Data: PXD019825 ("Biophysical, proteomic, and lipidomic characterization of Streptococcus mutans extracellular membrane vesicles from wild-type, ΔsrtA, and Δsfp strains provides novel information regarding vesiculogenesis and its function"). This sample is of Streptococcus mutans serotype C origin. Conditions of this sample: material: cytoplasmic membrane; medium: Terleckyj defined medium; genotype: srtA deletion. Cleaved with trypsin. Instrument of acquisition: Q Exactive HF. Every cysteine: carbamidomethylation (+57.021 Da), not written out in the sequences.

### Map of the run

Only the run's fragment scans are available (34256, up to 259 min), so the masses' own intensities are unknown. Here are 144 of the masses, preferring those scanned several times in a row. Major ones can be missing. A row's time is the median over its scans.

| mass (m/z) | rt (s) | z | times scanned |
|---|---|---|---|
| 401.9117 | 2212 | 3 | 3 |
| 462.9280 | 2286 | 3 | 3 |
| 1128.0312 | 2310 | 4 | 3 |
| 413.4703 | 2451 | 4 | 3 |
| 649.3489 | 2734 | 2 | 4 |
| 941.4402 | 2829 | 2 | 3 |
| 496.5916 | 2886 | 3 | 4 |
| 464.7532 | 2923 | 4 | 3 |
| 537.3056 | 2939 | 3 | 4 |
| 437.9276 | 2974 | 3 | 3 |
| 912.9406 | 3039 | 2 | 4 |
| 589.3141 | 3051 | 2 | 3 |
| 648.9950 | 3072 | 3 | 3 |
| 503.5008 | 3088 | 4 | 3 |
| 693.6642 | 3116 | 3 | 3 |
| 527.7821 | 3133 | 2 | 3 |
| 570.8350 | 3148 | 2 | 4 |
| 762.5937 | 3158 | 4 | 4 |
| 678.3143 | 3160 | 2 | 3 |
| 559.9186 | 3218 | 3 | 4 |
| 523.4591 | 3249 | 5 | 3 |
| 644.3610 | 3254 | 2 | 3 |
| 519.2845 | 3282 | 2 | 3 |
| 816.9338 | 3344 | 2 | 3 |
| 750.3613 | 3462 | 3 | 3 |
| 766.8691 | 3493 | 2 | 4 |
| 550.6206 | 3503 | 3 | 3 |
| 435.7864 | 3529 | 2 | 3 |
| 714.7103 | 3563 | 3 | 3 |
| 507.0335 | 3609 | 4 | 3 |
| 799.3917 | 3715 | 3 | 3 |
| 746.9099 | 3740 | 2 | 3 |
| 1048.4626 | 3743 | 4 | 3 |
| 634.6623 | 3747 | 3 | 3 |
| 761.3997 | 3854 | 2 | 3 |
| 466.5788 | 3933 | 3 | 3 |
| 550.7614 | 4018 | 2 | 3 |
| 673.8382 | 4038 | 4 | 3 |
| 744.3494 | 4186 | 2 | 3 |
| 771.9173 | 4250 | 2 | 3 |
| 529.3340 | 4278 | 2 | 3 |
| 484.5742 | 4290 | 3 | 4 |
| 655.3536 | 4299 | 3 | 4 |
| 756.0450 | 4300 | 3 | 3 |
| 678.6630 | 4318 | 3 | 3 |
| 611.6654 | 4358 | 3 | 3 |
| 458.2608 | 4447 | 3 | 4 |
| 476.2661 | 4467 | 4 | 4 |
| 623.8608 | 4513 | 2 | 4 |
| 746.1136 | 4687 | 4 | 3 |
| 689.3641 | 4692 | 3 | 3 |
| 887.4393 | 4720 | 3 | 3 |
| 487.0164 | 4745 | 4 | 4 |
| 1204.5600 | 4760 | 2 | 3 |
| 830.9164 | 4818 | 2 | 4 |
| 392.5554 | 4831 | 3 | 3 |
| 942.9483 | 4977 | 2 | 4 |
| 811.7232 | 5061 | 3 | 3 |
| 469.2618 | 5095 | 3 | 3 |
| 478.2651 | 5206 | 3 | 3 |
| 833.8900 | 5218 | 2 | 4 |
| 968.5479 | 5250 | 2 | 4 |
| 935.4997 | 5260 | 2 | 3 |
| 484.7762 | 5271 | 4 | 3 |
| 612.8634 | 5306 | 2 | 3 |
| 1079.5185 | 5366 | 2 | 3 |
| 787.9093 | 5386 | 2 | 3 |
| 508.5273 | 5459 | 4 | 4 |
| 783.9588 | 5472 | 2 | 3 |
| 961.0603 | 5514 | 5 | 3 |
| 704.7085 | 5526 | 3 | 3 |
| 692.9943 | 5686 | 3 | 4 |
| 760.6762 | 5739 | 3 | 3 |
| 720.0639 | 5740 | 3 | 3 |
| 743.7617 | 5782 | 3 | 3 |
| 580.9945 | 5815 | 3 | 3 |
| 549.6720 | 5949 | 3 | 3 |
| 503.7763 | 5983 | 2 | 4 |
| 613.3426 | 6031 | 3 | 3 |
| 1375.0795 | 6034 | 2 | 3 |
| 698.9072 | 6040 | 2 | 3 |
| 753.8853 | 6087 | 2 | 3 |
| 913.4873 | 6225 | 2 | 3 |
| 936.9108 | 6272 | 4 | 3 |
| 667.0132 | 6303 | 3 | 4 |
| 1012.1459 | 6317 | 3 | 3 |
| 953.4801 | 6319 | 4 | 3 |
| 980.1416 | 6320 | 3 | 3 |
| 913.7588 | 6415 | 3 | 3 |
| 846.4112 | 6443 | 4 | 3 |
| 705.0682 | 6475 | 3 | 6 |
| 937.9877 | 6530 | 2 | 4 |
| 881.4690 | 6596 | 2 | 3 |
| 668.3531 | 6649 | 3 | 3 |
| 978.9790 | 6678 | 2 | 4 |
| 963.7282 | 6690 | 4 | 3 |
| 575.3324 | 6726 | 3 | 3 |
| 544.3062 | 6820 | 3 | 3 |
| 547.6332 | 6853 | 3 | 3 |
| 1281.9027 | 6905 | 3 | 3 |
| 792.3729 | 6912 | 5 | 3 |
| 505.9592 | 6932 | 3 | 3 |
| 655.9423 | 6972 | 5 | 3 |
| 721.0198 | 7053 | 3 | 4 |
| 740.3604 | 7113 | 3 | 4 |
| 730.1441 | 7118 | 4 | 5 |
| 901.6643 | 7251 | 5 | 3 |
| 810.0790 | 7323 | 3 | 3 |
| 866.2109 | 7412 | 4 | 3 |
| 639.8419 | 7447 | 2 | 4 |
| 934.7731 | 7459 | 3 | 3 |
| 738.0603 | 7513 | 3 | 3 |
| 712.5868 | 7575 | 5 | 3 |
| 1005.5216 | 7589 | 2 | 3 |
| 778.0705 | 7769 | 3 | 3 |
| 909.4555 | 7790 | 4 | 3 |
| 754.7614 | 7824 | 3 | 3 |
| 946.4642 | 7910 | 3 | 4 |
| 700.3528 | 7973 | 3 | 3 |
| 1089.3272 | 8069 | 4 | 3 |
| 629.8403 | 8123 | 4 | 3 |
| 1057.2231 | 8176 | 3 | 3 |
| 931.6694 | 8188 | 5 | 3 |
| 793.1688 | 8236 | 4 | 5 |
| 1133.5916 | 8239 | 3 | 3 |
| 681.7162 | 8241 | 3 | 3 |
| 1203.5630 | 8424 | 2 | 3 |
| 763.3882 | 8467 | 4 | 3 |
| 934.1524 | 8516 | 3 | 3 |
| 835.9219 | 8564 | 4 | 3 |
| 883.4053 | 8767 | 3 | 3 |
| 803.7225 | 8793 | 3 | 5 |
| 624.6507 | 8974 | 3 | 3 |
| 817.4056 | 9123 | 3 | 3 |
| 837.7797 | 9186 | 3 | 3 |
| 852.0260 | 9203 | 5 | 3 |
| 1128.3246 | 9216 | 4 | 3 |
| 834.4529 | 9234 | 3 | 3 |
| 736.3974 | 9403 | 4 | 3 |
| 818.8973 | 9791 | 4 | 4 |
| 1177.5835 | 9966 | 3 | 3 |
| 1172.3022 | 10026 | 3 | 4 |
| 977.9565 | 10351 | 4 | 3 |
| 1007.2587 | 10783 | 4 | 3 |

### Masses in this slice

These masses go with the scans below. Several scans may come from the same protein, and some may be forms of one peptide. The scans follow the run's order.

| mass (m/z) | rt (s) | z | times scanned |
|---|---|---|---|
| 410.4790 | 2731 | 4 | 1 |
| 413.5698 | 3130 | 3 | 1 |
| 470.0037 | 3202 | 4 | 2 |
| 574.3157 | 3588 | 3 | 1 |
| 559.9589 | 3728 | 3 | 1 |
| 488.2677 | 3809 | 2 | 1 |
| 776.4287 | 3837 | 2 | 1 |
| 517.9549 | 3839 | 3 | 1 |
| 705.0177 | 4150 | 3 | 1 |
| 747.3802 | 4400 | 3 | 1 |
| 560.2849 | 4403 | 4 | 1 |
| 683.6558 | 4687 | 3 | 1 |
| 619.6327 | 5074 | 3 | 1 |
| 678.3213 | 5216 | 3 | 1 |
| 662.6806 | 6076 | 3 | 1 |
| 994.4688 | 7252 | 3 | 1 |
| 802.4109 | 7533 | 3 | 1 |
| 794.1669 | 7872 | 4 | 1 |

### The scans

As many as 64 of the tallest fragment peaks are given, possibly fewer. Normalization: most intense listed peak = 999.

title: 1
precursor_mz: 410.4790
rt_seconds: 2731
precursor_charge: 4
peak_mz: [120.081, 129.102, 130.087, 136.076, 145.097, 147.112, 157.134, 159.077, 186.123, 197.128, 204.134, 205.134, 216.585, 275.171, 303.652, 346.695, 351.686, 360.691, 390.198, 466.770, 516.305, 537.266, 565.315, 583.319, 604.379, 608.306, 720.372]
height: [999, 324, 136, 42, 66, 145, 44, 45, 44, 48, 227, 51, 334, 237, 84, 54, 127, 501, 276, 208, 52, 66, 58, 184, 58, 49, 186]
Ion assignments:
m/z 147.11: y1 +K
m/z 204.13: y2 +G
m/z 275.17: y3 +A
m/z 390.20: y4 +D
m/z 537.27: y5 +F
m/z 608.31: y6 +A
m/z 583.32: b5
m/z 720.37: b6 +H
m/z 360.69: b6++
m/z 466.77: b8++ +VL
m/z 516.31: b9++ +V
m/z 129.10: y1-H2O
m/z 130.09: y1-NH3
m/z 186.12: y2-H2O
m/z 120.08: b2-NH3++
m/z 565.32: b5-H2O
m/z 351.69: b6-H2O++
First choice: RVEPTHVLVAFDAGK (0.99)
Source protein: DNA polymerase I (polI, Q8DVZ5)

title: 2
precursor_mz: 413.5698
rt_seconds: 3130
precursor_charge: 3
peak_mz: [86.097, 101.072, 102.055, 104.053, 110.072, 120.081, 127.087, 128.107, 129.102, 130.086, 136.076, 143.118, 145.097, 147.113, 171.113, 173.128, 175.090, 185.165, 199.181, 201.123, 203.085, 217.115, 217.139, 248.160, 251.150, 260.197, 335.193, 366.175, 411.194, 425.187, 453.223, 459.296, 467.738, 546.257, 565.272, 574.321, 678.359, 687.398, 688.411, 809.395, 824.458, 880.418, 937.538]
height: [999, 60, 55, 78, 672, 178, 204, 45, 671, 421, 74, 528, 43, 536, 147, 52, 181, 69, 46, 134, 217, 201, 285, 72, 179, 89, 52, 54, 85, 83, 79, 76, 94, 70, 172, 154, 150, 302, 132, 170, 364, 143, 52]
Ion assignments:
m/z 147.11: y1 +K
m/z 260.20: y2 +L
m/z 459.30: y4 +QA
m/z 574.32: y5 +D
m/z 687.40: y6 +L
m/z 824.46: y7 +H
m/z 937.54: y8 +I
m/z 171.11: b2 +VA
m/z 129.10: y1-H2O
m/z 130.09: y1-NH3
m/z 143.12: a2
m/z 175.09: AM-CO internal
m/z 203.09: AM internal
m/z 251.15: IH internal
m/z 366.18: HLD internal
m/z 86.10: L/I immonium
m/z 101.07: Q immonium
m/z 104.05: M immonium
m/z 110.07: H immonium
First choice: VAMIHLDQALK (0.99)
Source protein: DNA polymerase I (polI, Q8DVZ5)

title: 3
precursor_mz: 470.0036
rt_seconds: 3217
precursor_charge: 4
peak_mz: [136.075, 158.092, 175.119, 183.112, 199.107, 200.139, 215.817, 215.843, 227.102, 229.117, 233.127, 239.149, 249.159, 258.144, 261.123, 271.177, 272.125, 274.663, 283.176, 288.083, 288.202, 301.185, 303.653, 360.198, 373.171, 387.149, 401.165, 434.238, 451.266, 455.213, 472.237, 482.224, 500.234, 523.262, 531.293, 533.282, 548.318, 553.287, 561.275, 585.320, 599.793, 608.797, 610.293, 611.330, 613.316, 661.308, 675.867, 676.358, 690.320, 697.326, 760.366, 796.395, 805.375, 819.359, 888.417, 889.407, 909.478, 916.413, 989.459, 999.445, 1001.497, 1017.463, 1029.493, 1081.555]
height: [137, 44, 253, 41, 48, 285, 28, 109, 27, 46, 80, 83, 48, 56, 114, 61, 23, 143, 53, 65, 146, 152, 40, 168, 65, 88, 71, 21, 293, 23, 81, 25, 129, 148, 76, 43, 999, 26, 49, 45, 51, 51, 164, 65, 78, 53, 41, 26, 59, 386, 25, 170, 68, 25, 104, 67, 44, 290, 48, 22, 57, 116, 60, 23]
Ion assignments:
m/z 175.12: y1 +R
m/z 288.20: y2 +I
m/z 451.27: y3 +Y
m/z 548.32: y4 +P
m/z 274.66: y4++
m/z 675.87: y10++
m/z 200.14: b2 +AK
m/z 301.19: b3 +T
m/z 608.80: b10++
m/z 158.09: y1-NH3
m/z 271.18: y2-NH3
m/z 434.24: y3-NH3
m/z 531.29: y4-NH3
m/z 183.11: b2-NH3
m/z 283.18: b3-H2O
m/z 599.79: b10-H2O++
m/z 199.11: TP internal
m/z 227.10: PE internal
m/z 233.13: PY-CO internal
m/z 261.12: PY internal
m/z 561.28: FREQ internal
m/z 136.08: Y immonium
First choice: AKTPEEFREQLPYIR (0.99)
Source protein: DNA polymerase I (polI, Q8DVZ5)

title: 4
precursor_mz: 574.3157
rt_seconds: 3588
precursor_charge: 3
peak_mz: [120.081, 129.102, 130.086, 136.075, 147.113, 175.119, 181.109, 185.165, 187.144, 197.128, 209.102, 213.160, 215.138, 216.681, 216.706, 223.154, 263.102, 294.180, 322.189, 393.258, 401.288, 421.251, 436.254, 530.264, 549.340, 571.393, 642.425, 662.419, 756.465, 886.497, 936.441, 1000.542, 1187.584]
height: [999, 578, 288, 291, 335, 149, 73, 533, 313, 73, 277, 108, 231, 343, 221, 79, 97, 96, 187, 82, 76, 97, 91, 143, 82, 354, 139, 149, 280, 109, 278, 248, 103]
Ion assignments:
m/z 147.11: y1 +K
m/z 294.18: y2 +F
m/z 436.25: y4 +AA
m/z 549.34: y5 +I
m/z 662.42: y6 +L
m/z 1187.58: y11
m/z 213.16: b2 +VL
m/z 421.25: b4 +AH
m/z 530.26: b10++
m/z 129.10: y1-H2O
m/z 130.09: y1-NH3
m/z 185.17: a2
m/z 393.26: a4
m/z 181.11: AH-CO internal
m/z 209.10: AH internal
m/z 322.19: LAH internal
m/z 120.08: F immonium
First choice: VLAHISGDEHLIAAFK (0.99)
Source protein: DNA polymerase I (polI, Q8DVZ5)

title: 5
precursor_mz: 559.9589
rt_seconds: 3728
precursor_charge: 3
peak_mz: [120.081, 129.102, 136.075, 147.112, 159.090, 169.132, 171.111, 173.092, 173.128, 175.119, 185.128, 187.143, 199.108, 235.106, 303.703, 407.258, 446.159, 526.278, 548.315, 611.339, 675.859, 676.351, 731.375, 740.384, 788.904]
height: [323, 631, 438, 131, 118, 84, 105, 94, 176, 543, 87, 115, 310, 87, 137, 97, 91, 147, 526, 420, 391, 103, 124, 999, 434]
Relative to scan 3, the neutral mass is about 199.13 Da lighter. The peaks in common include that scan's y1, y4 and y10++.
Ion assignments:
m/z 175.12: y1 +R
m/z 548.32: y4 +PYI
m/z 611.34: y9++
m/z 675.86: y10++ +E
m/z 740.38: y11++ +E
m/z 788.90: y12++ +P
m/z 526.28: y12+++
m/z 199.11: b2 +TP
m/z 731.38: y11-H2O++
m/z 171.11: a2
m/z 120.08: F immonium
m/z 136.08: Y immonium
First choice: TPEEFREQLPYIR (0.99)
Source protein: DNA polymerase I (polI, Q8DVZ5)

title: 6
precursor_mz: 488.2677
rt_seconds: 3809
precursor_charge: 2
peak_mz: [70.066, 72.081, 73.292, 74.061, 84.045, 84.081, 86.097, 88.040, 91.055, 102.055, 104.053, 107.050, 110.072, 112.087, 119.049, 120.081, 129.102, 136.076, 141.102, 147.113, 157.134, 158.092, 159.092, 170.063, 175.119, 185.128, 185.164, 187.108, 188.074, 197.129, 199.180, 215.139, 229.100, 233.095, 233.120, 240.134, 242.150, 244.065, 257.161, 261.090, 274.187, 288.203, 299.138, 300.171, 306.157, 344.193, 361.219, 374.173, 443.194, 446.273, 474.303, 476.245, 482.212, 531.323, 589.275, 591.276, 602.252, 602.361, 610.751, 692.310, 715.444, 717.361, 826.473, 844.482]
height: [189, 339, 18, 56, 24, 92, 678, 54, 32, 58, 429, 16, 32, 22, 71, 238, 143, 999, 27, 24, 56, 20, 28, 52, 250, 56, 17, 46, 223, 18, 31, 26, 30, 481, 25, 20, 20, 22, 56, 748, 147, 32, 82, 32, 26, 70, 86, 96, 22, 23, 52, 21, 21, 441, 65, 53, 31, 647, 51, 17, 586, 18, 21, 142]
Ion assignments:
m/z 175.12: y1 +R
m/z 274.19: y2 +V
m/z 361.22: y3 +S
m/z 474.30: y4 +I
m/z 531.32: y5 +G
m/z 602.36: y6 +A
m/z 715.44: y7 +I
m/z 844.48: y8 +E
m/z 261.09: b2 +ME
m/z 374.17: b3 +I
m/z 158.09: y1-NH3
m/z 257.16: y2-NH3
m/z 344.19: y3-NH3
m/z 826.47: y8-H2O
m/z 233.10: a2
m/z 157.13: IA-CO internal
m/z 185.13: IA internal
m/z 187.11: SV internal
m/z 242.15: IAG internal
m/z 72.08: V immonium
m/z 84.05: E-H2O immonium
m/z 86.10: L/I immonium
m/z 102.06: E immonium
m/z 104.05: M immonium
m/z 112.09: R-NH3 immonium
First choice: MEIAGISVR (0.99)
Source protein: DNA polymerase I (polI, Q8DVZ5)

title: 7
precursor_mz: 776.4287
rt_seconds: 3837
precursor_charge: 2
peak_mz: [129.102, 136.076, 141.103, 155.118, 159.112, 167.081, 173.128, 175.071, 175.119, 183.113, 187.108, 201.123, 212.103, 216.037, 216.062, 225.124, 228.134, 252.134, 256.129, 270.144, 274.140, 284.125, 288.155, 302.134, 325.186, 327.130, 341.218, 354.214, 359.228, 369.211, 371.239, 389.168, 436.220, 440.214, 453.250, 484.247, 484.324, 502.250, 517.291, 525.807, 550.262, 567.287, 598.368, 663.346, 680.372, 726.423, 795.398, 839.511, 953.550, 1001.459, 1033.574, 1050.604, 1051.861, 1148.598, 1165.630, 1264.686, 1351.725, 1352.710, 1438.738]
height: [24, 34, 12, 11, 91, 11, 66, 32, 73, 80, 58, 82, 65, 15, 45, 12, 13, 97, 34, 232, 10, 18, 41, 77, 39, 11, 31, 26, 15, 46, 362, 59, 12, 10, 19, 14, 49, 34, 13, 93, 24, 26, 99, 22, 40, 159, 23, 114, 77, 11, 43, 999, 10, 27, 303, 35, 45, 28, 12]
Ion assignments:
m/z 175.12: y1 +R
m/z 371.24: y3 +PV
m/z 484.32: y4 +I
m/z 598.37: y5 +N
m/z 726.42: y6 +Q
m/z 839.51: y7 +L
m/z 953.55: y8 +N
m/z 1050.60: y9 +P
m/z 525.81: y9++
m/z 1165.63: y10 +D
m/z 1351.73: y12 +SV
m/z 201.12: b2 +LS
m/z 288.16: b3 +S
m/z 502.25: b5 +VD
m/z 354.21: y3-NH3
m/z 1033.57: y9-NH3
m/z 517.29: y9-NH3++
m/z 1148.60: y10-NH3
m/z 183.11: b2-H2O
m/z 270.14: b3-H2O
m/z 369.21: b4-H2O
m/z 173.13: a2
m/z 159.11: SV-CO internal
m/z 175.07: SS internal
m/z 187.11: SV internal
m/z 212.10: PN internal
m/z 228.13: NL internal
m/z 256.13: SSV-H2O internal
m/z 274.14: SSV internal
m/z 284.13: SVD-H2O internal
m/z 302.13: SVD internal
m/z 325.19: PNL internal
m/z 327.13: DPN internal
m/z 389.17: SSVD internal
m/z 440.21: DPNL internal
m/z 567.29: PNLQN internal
m/z 680.37: PNLQNI internal
First choice: LSSVDPNLQNIPVR (0.99)
Source protein: DNA polymerase I (polI, Q8DVZ5)

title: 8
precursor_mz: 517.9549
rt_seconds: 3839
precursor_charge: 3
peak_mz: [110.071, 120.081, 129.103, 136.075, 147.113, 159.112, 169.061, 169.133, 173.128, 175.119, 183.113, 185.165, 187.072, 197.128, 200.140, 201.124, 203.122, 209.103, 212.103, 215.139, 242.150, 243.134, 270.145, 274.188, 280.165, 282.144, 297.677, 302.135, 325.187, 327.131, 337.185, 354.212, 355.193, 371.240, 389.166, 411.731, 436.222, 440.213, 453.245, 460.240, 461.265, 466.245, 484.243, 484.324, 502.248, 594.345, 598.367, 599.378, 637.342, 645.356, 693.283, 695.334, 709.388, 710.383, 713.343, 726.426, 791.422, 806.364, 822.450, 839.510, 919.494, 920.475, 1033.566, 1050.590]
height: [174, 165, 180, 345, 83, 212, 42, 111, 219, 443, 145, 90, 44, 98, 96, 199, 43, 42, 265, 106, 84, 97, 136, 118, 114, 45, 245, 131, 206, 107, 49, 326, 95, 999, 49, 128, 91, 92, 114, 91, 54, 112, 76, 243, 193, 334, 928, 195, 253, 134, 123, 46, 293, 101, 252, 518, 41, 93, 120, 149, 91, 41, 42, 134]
Same neutral mass as scan 7, in a different charge state and at about the same time. Shared peaks include scan 7's b2, b5, y1, y3, y4, y5, y6 and y7.
Ion assignments:
m/z 175.12: y1 +R
m/z 274.19: y2 +V
m/z 371.24: y3 +P
m/z 484.32: y4 +I
m/z 598.37: y5 +N
m/z 726.43: y6 +Q
m/z 839.51: y7 +L
m/z 201.12: b2 +LS
m/z 502.25: b5 +SVD
m/z 713.34: b7 +PN
m/z 354.21: y3-NH3
m/z 183.11: b2-H2O
m/z 270.15: b3-H2O
m/z 484.24: b5-H2O
m/z 695.33: b7-H2O
m/z 173.13: a2
m/z 169.13: PV-CO internal
m/z 197.13: PV internal
m/z 212.10: PN internal
m/z 242.15: LQ internal
m/z 302.14: SVD internal
m/z 325.19: PNL internal
m/z 327.13: DPN internal
m/z 389.17: SSVD internal
m/z 440.21: DPNL internal
m/z 453.25: PNLQ internal
First choice: LSSVDPNLQNIPVR (0.99)
Source protein: DNA polymerase I (polI, Q8DVZ5)

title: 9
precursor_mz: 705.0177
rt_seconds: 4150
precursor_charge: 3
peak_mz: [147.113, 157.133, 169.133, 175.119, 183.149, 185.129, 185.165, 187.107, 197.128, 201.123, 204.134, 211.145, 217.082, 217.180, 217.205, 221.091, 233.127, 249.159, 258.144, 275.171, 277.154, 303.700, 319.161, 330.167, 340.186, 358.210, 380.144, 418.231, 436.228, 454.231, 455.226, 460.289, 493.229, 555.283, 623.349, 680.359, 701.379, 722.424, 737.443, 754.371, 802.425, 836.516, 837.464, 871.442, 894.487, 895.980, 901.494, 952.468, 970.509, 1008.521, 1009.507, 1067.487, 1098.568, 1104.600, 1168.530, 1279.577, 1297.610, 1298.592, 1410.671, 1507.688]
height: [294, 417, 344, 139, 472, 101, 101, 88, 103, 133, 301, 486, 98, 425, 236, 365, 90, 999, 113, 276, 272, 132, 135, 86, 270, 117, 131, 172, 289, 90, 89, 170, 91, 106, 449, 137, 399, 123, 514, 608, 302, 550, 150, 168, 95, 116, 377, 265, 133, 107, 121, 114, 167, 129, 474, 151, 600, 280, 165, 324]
Ion assignments:
m/z 147.11: y1 +K
m/z 275.17: y3 +GA
m/z 460.29: y5 +GK
m/z 623.35: y6 +Y
m/z 722.42: y7 +V
m/z 952.47: y9 +DD
m/z 1067.49: y10 +D
m/z 1168.53: y11 +T
m/z 1297.61: y12 +E
m/z 1410.67: y13 +L
m/z 754.37: y14++ +P
m/z 277.15: b2 +LY
m/z 493.23: b4 +TD
m/z 201.12: y2-NH3
m/z 258.14: y3-NH3
m/z 1279.58: y12-H2O
m/z 249.16: a2
m/z 330.17: TDL internal
m/z 340.19: PLE internal
m/z 380.14: YTD internal
First choice: LYTDLPLETDDDVYGKGAK (0.99)
Source protein: DNA polymerase I (polI, Q8DVZ5)

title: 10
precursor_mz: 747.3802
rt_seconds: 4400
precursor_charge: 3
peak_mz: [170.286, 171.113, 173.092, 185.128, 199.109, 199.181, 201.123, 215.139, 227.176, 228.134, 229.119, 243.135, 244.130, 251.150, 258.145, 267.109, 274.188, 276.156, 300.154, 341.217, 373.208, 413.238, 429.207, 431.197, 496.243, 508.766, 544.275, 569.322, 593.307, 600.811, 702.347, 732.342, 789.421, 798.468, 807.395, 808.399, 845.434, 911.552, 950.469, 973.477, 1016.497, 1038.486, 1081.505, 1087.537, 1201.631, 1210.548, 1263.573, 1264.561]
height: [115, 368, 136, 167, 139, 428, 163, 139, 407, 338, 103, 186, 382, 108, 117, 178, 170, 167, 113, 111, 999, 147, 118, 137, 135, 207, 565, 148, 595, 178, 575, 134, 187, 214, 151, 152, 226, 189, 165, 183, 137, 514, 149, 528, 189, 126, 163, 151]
Ion assignments:
m/z 496.24: y4
m/z 1038.49: y8
m/z 227.18: b2 +LL
m/z 1016.50: b9
m/z 508.77: b9++
m/z 1087.54: b10 +A
m/z 544.28: b10++
m/z 600.81: b11++ +I
m/z 429.21: y7-H2O++
m/z 199.18: a2
m/z 258.15: GSL internal
First choice: LLHEHGSLEAIYEHIDSFK via the M+2 peak (0.40)
Source protein: DNA polymerase I (polI, Q8DVZ5), if the peptide is right

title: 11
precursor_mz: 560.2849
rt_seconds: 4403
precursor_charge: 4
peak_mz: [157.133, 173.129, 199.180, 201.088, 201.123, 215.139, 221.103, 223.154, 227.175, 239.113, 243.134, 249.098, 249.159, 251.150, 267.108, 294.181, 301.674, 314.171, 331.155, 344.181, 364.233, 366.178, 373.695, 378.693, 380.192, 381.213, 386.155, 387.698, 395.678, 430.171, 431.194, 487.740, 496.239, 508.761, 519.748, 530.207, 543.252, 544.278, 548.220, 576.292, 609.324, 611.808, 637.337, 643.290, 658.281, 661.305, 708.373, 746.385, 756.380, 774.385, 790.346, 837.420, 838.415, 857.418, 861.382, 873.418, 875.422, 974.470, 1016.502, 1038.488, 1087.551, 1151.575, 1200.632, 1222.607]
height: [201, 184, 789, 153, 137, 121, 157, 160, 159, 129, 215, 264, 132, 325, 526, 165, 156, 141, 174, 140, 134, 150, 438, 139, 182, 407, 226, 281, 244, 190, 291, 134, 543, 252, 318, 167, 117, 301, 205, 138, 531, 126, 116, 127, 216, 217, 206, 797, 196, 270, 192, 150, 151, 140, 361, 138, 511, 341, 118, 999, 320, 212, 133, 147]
Ion assignments:
m/z 294.18: y2 +FK
m/z 381.21: y3 +S
m/z 496.24: y4 +D
m/z 609.32: y5 +I
m/z 746.39: y6 +H
m/z 373.70: y6++
m/z 875.42: y7 +E
m/z 1038.49: y8 +Y
m/z 519.75: y8++
m/z 1151.58: y9 +I
m/z 576.29: y9++
m/z 1222.61: y10 +A
m/z 611.81: y10++
m/z 873.42: y15++
m/z 227.18: b2 +LL
m/z 364.23: b3 +H
m/z 344.18: b6++ +EHG
m/z 774.39: b7 +S
m/z 387.70: b7++
m/z 508.76: b9++ +LE
m/z 1087.55: b10 +A
m/z 544.28: b10++
m/z 1200.63: b11 +I
m/z 857.42: y7-H2O
m/z 756.38: b7-H2O
m/z 378.69: b7-H2O++
m/z 199.18: a2
m/z 173.13: SL-CO internal
m/z 201.09: EA internal
m/z 201.12: SL internal
m/z 215.14: LE-CO internal
m/z 223.15: LH-CO internal
m/z 239.11: HE-CO internal
m/z 243.13: LE internal
m/z 249.10: HE-H2O internal
m/z 251.15: LH internal
m/z 267.11: HE internal
m/z 314.17: LEA internal
m/z 366.18: HID internal
m/z 380.19: LHE internal
m/z 430.17: YEH internal
m/z 543.25: IYEH internal
First choice: LLHEHGSLEAIYEHIDSFK (0.99)
Source protein: DNA polymerase I (polI, Q8DVZ5)

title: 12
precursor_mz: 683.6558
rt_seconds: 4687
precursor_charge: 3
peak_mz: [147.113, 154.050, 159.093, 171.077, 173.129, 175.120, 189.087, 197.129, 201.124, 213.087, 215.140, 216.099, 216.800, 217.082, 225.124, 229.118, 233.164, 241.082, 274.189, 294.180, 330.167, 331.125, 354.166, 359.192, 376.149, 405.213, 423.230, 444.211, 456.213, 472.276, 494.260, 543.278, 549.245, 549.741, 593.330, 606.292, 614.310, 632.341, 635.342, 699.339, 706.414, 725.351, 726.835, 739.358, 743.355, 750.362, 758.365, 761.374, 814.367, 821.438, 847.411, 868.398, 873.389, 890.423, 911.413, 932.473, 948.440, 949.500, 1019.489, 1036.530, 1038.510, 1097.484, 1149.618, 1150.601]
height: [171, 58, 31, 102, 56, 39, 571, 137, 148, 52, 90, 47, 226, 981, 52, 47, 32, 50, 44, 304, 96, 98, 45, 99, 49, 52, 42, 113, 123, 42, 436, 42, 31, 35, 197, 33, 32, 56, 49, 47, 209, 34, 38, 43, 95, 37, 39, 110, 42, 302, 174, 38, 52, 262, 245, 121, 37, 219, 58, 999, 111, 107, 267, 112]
Ion assignments:
m/z 147.11: y1 +K
m/z 699.34: y5
m/z 814.37: y6 +D
m/z 911.41: y7 +P
m/z 456.21: y7++
m/z 632.34: b6
m/z 890.42: b8 +EE
m/z 359.19: y3-CH4SO
m/z 472.28: y4-CH4SO
m/z 635.34: y5-CH4SO
m/z 1019.49: b9-H2O
First choice: KGVAEFEEFTPDYLM[Oxidation]EK (0.90)
Source protein: DNA polymerase I (polI, Q8DVZ5)

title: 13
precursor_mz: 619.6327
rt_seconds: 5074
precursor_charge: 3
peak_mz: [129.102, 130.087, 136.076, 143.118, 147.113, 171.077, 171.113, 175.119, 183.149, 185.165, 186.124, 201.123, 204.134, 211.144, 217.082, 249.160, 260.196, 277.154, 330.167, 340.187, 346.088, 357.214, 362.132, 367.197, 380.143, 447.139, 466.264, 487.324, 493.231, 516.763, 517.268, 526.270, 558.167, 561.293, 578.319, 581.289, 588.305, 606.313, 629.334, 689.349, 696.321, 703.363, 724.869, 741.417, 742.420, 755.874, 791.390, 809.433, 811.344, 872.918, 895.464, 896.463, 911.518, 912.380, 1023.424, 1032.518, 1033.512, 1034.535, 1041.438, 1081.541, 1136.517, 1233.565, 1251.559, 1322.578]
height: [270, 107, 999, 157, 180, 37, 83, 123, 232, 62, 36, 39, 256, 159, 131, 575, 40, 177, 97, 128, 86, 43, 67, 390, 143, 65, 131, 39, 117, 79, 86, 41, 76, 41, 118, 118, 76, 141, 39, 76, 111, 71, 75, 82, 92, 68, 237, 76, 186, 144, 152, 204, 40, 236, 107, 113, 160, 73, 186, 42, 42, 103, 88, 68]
Relative to scan 9, this peptide measures about 256.15 Da lighter. Recurring here: that scan's b2, b4 and y1. Moved by the same mass: that scan's y5 to 204.13 (y2 here), y6 to 367.20 (y3 here), y7 to 466.26 (y4 here), y9 to 696.32 (y6 here), y10 to 811.34 (y7 here).
Ion assignments:
m/z 147.11: y1 +K
m/z 204.13: y2 +G
m/z 367.20: y3 +Y
m/z 466.26: y4 +V
m/z 581.29: y5 +D
m/z 696.32: y6 +D
m/z 811.34: y7 +D
m/z 912.38: y8 +T
m/z 1041.44: y9 +E
m/z 1251.56: y11 +PL
m/z 277.15: b2 +LY
m/z 493.23: b4 +TD
m/z 606.31: b5 +L
m/z 703.36: b6 +P
m/z 129.10: y1-H2O
m/z 130.09: y1-NH3
m/z 186.12: y2-H2O
m/z 1023.42: y9-H2O
m/z 1136.52: y10-H2O
m/z 1233.57: y11-H2O
m/z 588.31: b5-H2O
m/z 249.16: a2
m/z 578.32: a5
m/z 183.15: LP-CO internal
m/z 211.14: LP internal
m/z 217.08: TD internal
m/z 330.17: TDL internal
m/z 340.19: PLE internal
m/z 346.09: DDD internal
m/z 362.13: YTD-H2O internal
m/z 380.14: YTD internal
m/z 136.08: Y immonium
First choice: LYTDLPLETDDDVYGK (0.99)
Source protein: DNA polymerase I (polI, Q8DVZ5)

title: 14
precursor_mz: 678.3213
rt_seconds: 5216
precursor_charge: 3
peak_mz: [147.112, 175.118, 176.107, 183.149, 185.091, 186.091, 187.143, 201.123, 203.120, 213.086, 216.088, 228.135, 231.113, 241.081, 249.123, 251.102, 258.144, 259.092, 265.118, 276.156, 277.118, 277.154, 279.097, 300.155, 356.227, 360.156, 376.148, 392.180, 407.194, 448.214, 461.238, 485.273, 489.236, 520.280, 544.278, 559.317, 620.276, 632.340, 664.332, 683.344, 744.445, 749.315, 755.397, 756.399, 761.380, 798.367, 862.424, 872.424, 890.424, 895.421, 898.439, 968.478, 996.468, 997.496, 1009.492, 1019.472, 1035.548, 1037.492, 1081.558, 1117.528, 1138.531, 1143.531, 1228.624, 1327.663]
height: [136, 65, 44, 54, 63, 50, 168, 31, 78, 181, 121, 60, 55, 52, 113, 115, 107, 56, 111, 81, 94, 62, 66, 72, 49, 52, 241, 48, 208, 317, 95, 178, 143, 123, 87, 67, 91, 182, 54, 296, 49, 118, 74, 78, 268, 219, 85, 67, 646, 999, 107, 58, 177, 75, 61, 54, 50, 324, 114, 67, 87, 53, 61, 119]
Relative to scan 12, the neutral mass is about 16.00 Da lighter. Recurring here: scan 12's b6, b8 and y1. Shifted by that mass, divided by the ion's charge: that scan's y5 to 683.34, y6 to 798.37, y7 to 895.42, y7++ to 448.21.
Ion assignments:
m/z 147.11: y1 +K
m/z 276.16: y2 +E
m/z 407.19: y3 +M
m/z 520.28: y4 +L
m/z 683.34: y5 +Y
m/z 798.37: y6 +D
m/z 895.42: y7 +P
m/z 448.21: y7++
m/z 996.47: y8 +T
m/z 1143.53: y9 +F
m/z 356.23: b4
m/z 485.27: b5 +E
m/z 632.34: b6 +F
m/z 761.38: b7 +E
m/z 890.42: b8 +E
m/z 1037.49: b9 +F
m/z 1138.53: b10 +T
m/z 258.14: y2-H2O
m/z 1019.47: b9-H2O
m/z 862.42: a8
m/z 1009.49: a9
m/z 185.09: PD-CO internal
m/z 213.09: PD internal
m/z 228.14: GVA internal
m/z 231.11: FT-H2O internal
m/z 241.08: EE-H2O internal
m/z 249.12: FT internal
m/z 251.10: DY-CO internal
m/z 259.09: EE internal
m/z 277.12: EF internal
m/z 277.15: YL internal
m/z 279.10: DY internal
m/z 300.16: VAE internal
m/z 376.15: PDY internal
m/z 392.18: DYL internal
m/z 489.24: PDYL internal
m/z 620.28: PDYLM internal
m/z 749.32: PDYLME internal
First choice: KGVAEFEEFTPDYLMEK (0.99)
Source protein: DNA polymerase I (polI, Q8DVZ5)

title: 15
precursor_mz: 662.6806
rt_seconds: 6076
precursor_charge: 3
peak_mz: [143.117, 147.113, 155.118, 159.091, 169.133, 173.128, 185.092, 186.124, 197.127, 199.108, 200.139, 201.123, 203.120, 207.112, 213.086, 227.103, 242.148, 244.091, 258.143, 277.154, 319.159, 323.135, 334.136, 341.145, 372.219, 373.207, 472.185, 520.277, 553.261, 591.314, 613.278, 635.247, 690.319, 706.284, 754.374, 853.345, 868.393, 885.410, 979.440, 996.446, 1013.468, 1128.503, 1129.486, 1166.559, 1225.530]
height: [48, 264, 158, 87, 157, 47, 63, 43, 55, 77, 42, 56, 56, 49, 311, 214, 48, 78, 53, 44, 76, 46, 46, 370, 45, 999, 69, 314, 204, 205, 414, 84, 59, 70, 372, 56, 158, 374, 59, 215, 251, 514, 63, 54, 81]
Ion assignments:
m/z 147.11: y1 +K
m/z 319.16: y3 +DG
m/z 553.26: y5 +SF
m/z 868.39: y8 +DSI
m/z 996.45: y9 +Q
m/z 1166.56: y11 +GL
m/z 242.15: b2 +LQ
m/z 186.12: y2-H2O
m/z 979.44: y9-NH3
First choice: LQSTYIIGLQDSISFDGK via the M+1 peak (0.90)
Source protein: DNA polymerase I (polI, Q8DVZ5)

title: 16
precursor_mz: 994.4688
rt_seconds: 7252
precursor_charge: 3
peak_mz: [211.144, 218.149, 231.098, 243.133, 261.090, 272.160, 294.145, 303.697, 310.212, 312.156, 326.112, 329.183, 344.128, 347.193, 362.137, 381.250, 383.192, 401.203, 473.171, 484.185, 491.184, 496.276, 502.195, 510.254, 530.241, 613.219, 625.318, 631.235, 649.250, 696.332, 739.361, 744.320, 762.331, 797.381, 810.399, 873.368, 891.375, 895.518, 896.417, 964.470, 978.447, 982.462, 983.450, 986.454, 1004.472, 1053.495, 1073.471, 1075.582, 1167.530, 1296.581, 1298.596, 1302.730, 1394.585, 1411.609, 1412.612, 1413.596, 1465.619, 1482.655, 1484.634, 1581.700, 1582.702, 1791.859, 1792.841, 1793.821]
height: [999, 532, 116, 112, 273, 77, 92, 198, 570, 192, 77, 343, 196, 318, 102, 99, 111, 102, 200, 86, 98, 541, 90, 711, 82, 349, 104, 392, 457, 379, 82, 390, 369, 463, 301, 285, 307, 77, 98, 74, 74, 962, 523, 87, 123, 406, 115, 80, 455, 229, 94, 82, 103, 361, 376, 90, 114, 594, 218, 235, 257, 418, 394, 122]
Ion assignments:
m/z 218.15: y2 +AK
m/z 347.19: y3 +E
m/z 510.25: y4 +Y
m/z 696.33: y5 +W
m/z 797.38: y6 +T
m/z 982.46: y8 +GQ
m/z 1053.50: y9 +A
m/z 1167.53: y10 +N
m/z 1296.58: y11 +E
m/z 1411.61: y12 +D
m/z 1482.66: y13 +A
m/z 1581.70: y14 +V
m/z 1791.86: y16 +PL
m/z 896.42: y16++
m/z 231.10: b2 +ET
m/z 362.14: b3 +M
m/z 491.18: b4 +E
m/z 649.25: b6 +SA
m/z 762.33: b7 +I
m/z 891.38: b8 +E
m/z 1004.47: b9 +L
m/z 329.18: y3-H2O
m/z 1394.59: y12-NH3
m/z 1465.62: y13-NH3
m/z 344.13: b3-H2O
m/z 473.17: b4-H2O
m/z 631.24: b6-H2O
m/z 744.32: b7-H2O
m/z 873.37: b8-H2O
m/z 986.45: b9-H2O
m/z 1073.47: b10-H2O
m/z 211.14: PL internal
m/z 243.13: IE internal
m/z 261.09: ME internal
m/z 272.16: SAI internal
m/z 310.21: VPL internal
m/z 381.25: PLVA internal
m/z 401.20: ESAI internal
m/z 496.28: PLVAD internal
m/z 625.32: PLVADE internal
m/z 1412.61: y12 M+1
m/z 1582.70: y14 M+1
First choice: ETMESAIELSVPLVADENAGQTWYEAK (0.90)
Source protein: DNA polymerase I (polI, Q8DVZ5)

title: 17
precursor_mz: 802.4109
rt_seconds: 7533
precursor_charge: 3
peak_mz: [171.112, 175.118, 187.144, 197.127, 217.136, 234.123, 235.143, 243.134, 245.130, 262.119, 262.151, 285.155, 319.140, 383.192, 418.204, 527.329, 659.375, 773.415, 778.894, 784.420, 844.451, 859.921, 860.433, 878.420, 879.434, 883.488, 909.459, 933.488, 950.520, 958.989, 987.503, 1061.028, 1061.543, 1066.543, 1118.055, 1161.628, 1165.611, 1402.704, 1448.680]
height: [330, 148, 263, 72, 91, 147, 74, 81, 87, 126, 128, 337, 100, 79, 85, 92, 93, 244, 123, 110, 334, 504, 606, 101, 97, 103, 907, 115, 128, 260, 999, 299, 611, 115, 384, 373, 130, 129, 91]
Ion assignments:
m/z 175.12: y1 +R
m/z 262.15: y2 +S
m/z 659.38: y6
m/z 773.42: y7 +N
m/z 844.45: y8 +A
m/z 1161.63: y11 +FGL
m/z 859.92: y16++
m/z 909.46: y17++ +V
m/z 958.99: y18++ +V
m/z 987.50: y19++ +G
m/z 1061.03: y20++ +F
m/z 1118.06: y21++ +N
m/z 171.11: b2 +AV
m/z 285.16: b3 +N
m/z 1448.68: b14
m/z 527.33: y5-H2O
m/z 234.12: NF-CO internal
m/z 262.12: NF internal
m/z 319.14: NFG internal
m/z 418.20: VNFG internal
First choice: AVNFGVVYGISDFGLANNLGISR + a sodium ion in place of a proton (+21.982 Da) (site open) (0.90)
Source protein: DNA polymerase I (polI, Q8DVZ5)

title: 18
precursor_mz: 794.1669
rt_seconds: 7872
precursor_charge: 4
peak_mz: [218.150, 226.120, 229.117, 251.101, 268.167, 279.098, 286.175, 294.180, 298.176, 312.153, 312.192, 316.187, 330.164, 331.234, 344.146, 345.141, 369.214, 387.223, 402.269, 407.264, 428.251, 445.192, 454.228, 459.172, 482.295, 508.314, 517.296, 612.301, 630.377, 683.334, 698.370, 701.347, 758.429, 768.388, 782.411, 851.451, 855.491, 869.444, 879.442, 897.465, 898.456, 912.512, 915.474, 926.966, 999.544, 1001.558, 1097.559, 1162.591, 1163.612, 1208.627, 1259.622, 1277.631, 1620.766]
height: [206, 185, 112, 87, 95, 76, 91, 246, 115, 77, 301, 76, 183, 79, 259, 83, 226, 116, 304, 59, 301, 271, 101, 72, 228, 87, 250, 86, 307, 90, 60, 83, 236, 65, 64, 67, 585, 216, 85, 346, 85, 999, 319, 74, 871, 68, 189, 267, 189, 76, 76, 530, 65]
Ion assignments:
m/z 218.15: y2 +AK
m/z 331.23: y3 +L
m/z 402.27: y4 +A
m/z 517.30: y5 +D
m/z 630.38: y6 +L
m/z 855.49: y8 +PQ
m/z 428.25: y8++
m/z 912.51: y9 +G
m/z 999.54: y10 +S
m/z 1277.63: y12 +DY
m/z 1620.77: y15 +DDI
m/z 286.18: b3 +TLA
m/z 387.22: b4 +T
m/z 915.47: b9
m/z 1259.62: y12-H2O
m/z 268.17: b3-H2O
m/z 369.21: b4-H2O
m/z 482.30: b5-H2O
m/z 698.37: b7-H2O
m/z 897.47: b9-H2O
m/z 898.46: b9-NH3
m/z 229.12: ID internal
m/z 251.10: YS internal
m/z 279.10: DY internal
m/z 294.18: PIT-H2O internal
m/z 298.18: TIT-H2O internal
m/z 312.15: TID-H2O internal
m/z 312.19: PIT internal
m/z 316.19: TIT internal
m/z 330.16: TID internal
m/z 344.15: LDD internal
m/z 345.14: DTQ internal
m/z 445.19: TLDD internal
m/z 454.23: PQLD internal
m/z 459.17: DDID internal
First choice: TLATIDTQAPITITLDDIDYSGPQLDALAK (0.99)
Source protein: DNA polymerase I (polI, Q8DVZ5)

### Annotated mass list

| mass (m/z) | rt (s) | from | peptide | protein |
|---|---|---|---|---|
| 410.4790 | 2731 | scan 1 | RVEPTHVLVAFDAGK | polI |
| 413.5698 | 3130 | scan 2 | VAMIHLDQALK | polI |
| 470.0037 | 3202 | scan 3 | AKTPEEFREQLPYIR | polI |
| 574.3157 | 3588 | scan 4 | VLAHISGDEHLIAAFK | polI |
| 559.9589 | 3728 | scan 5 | TPEEFREQLPYIR | polI |
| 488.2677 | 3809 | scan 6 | MEIAGISVR | polI |
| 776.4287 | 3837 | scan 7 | LSSVDPNLQNIPVR | polI |
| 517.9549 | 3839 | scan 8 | LSSVDPNLQNIPVR | polI |
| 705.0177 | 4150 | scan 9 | LYTDLPLETDDDVYGKGAK | polI |
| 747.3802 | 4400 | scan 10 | LLHEHGSLEAIYEHIDSFK via the M+2 peak (only a guess) | polI, if the peptide is right |
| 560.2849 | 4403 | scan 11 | LLHEHGSLEAIYEHIDSFK | polI |
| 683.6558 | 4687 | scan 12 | KGVAEFEEFTPDYLM[Oxidation]EK | polI |
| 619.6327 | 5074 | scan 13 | LYTDLPLETDDDVYGK | polI |
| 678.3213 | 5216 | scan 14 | KGVAEFEEFTPDYLMEK | polI |
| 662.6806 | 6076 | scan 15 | LQSTYIIGLQDSISFDGK via the M+1 peak | polI |
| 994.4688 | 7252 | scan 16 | ETMESAIELSVPLVADENAGQTWYEAK | polI |
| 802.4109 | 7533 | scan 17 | AVNFGVVYGISDFGLANNLGISR with a sodium ion in place of a proton (+21.982 Da); the site is not settled | polI |
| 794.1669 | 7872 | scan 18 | TLATIDTQAPITITLDDIDYSGPQLDALAK | polI |

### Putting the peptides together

- Scans 1, 2, 3, 4, 5, 6, 7, 8, 9, 11, 12, 13, 14, 15, 16, 17 and 18: 15 peptides of DNA polymerase I (polI, Q8DVZ5). These scans cover residues 54-68, 84-98, 159-175, 211-229, 249-278, 416-434, 488-496, 585-602, 617-630, 662-677, 709-731, 808-818 and 852-878 of its 878 residues. Scan 10 may belong here too.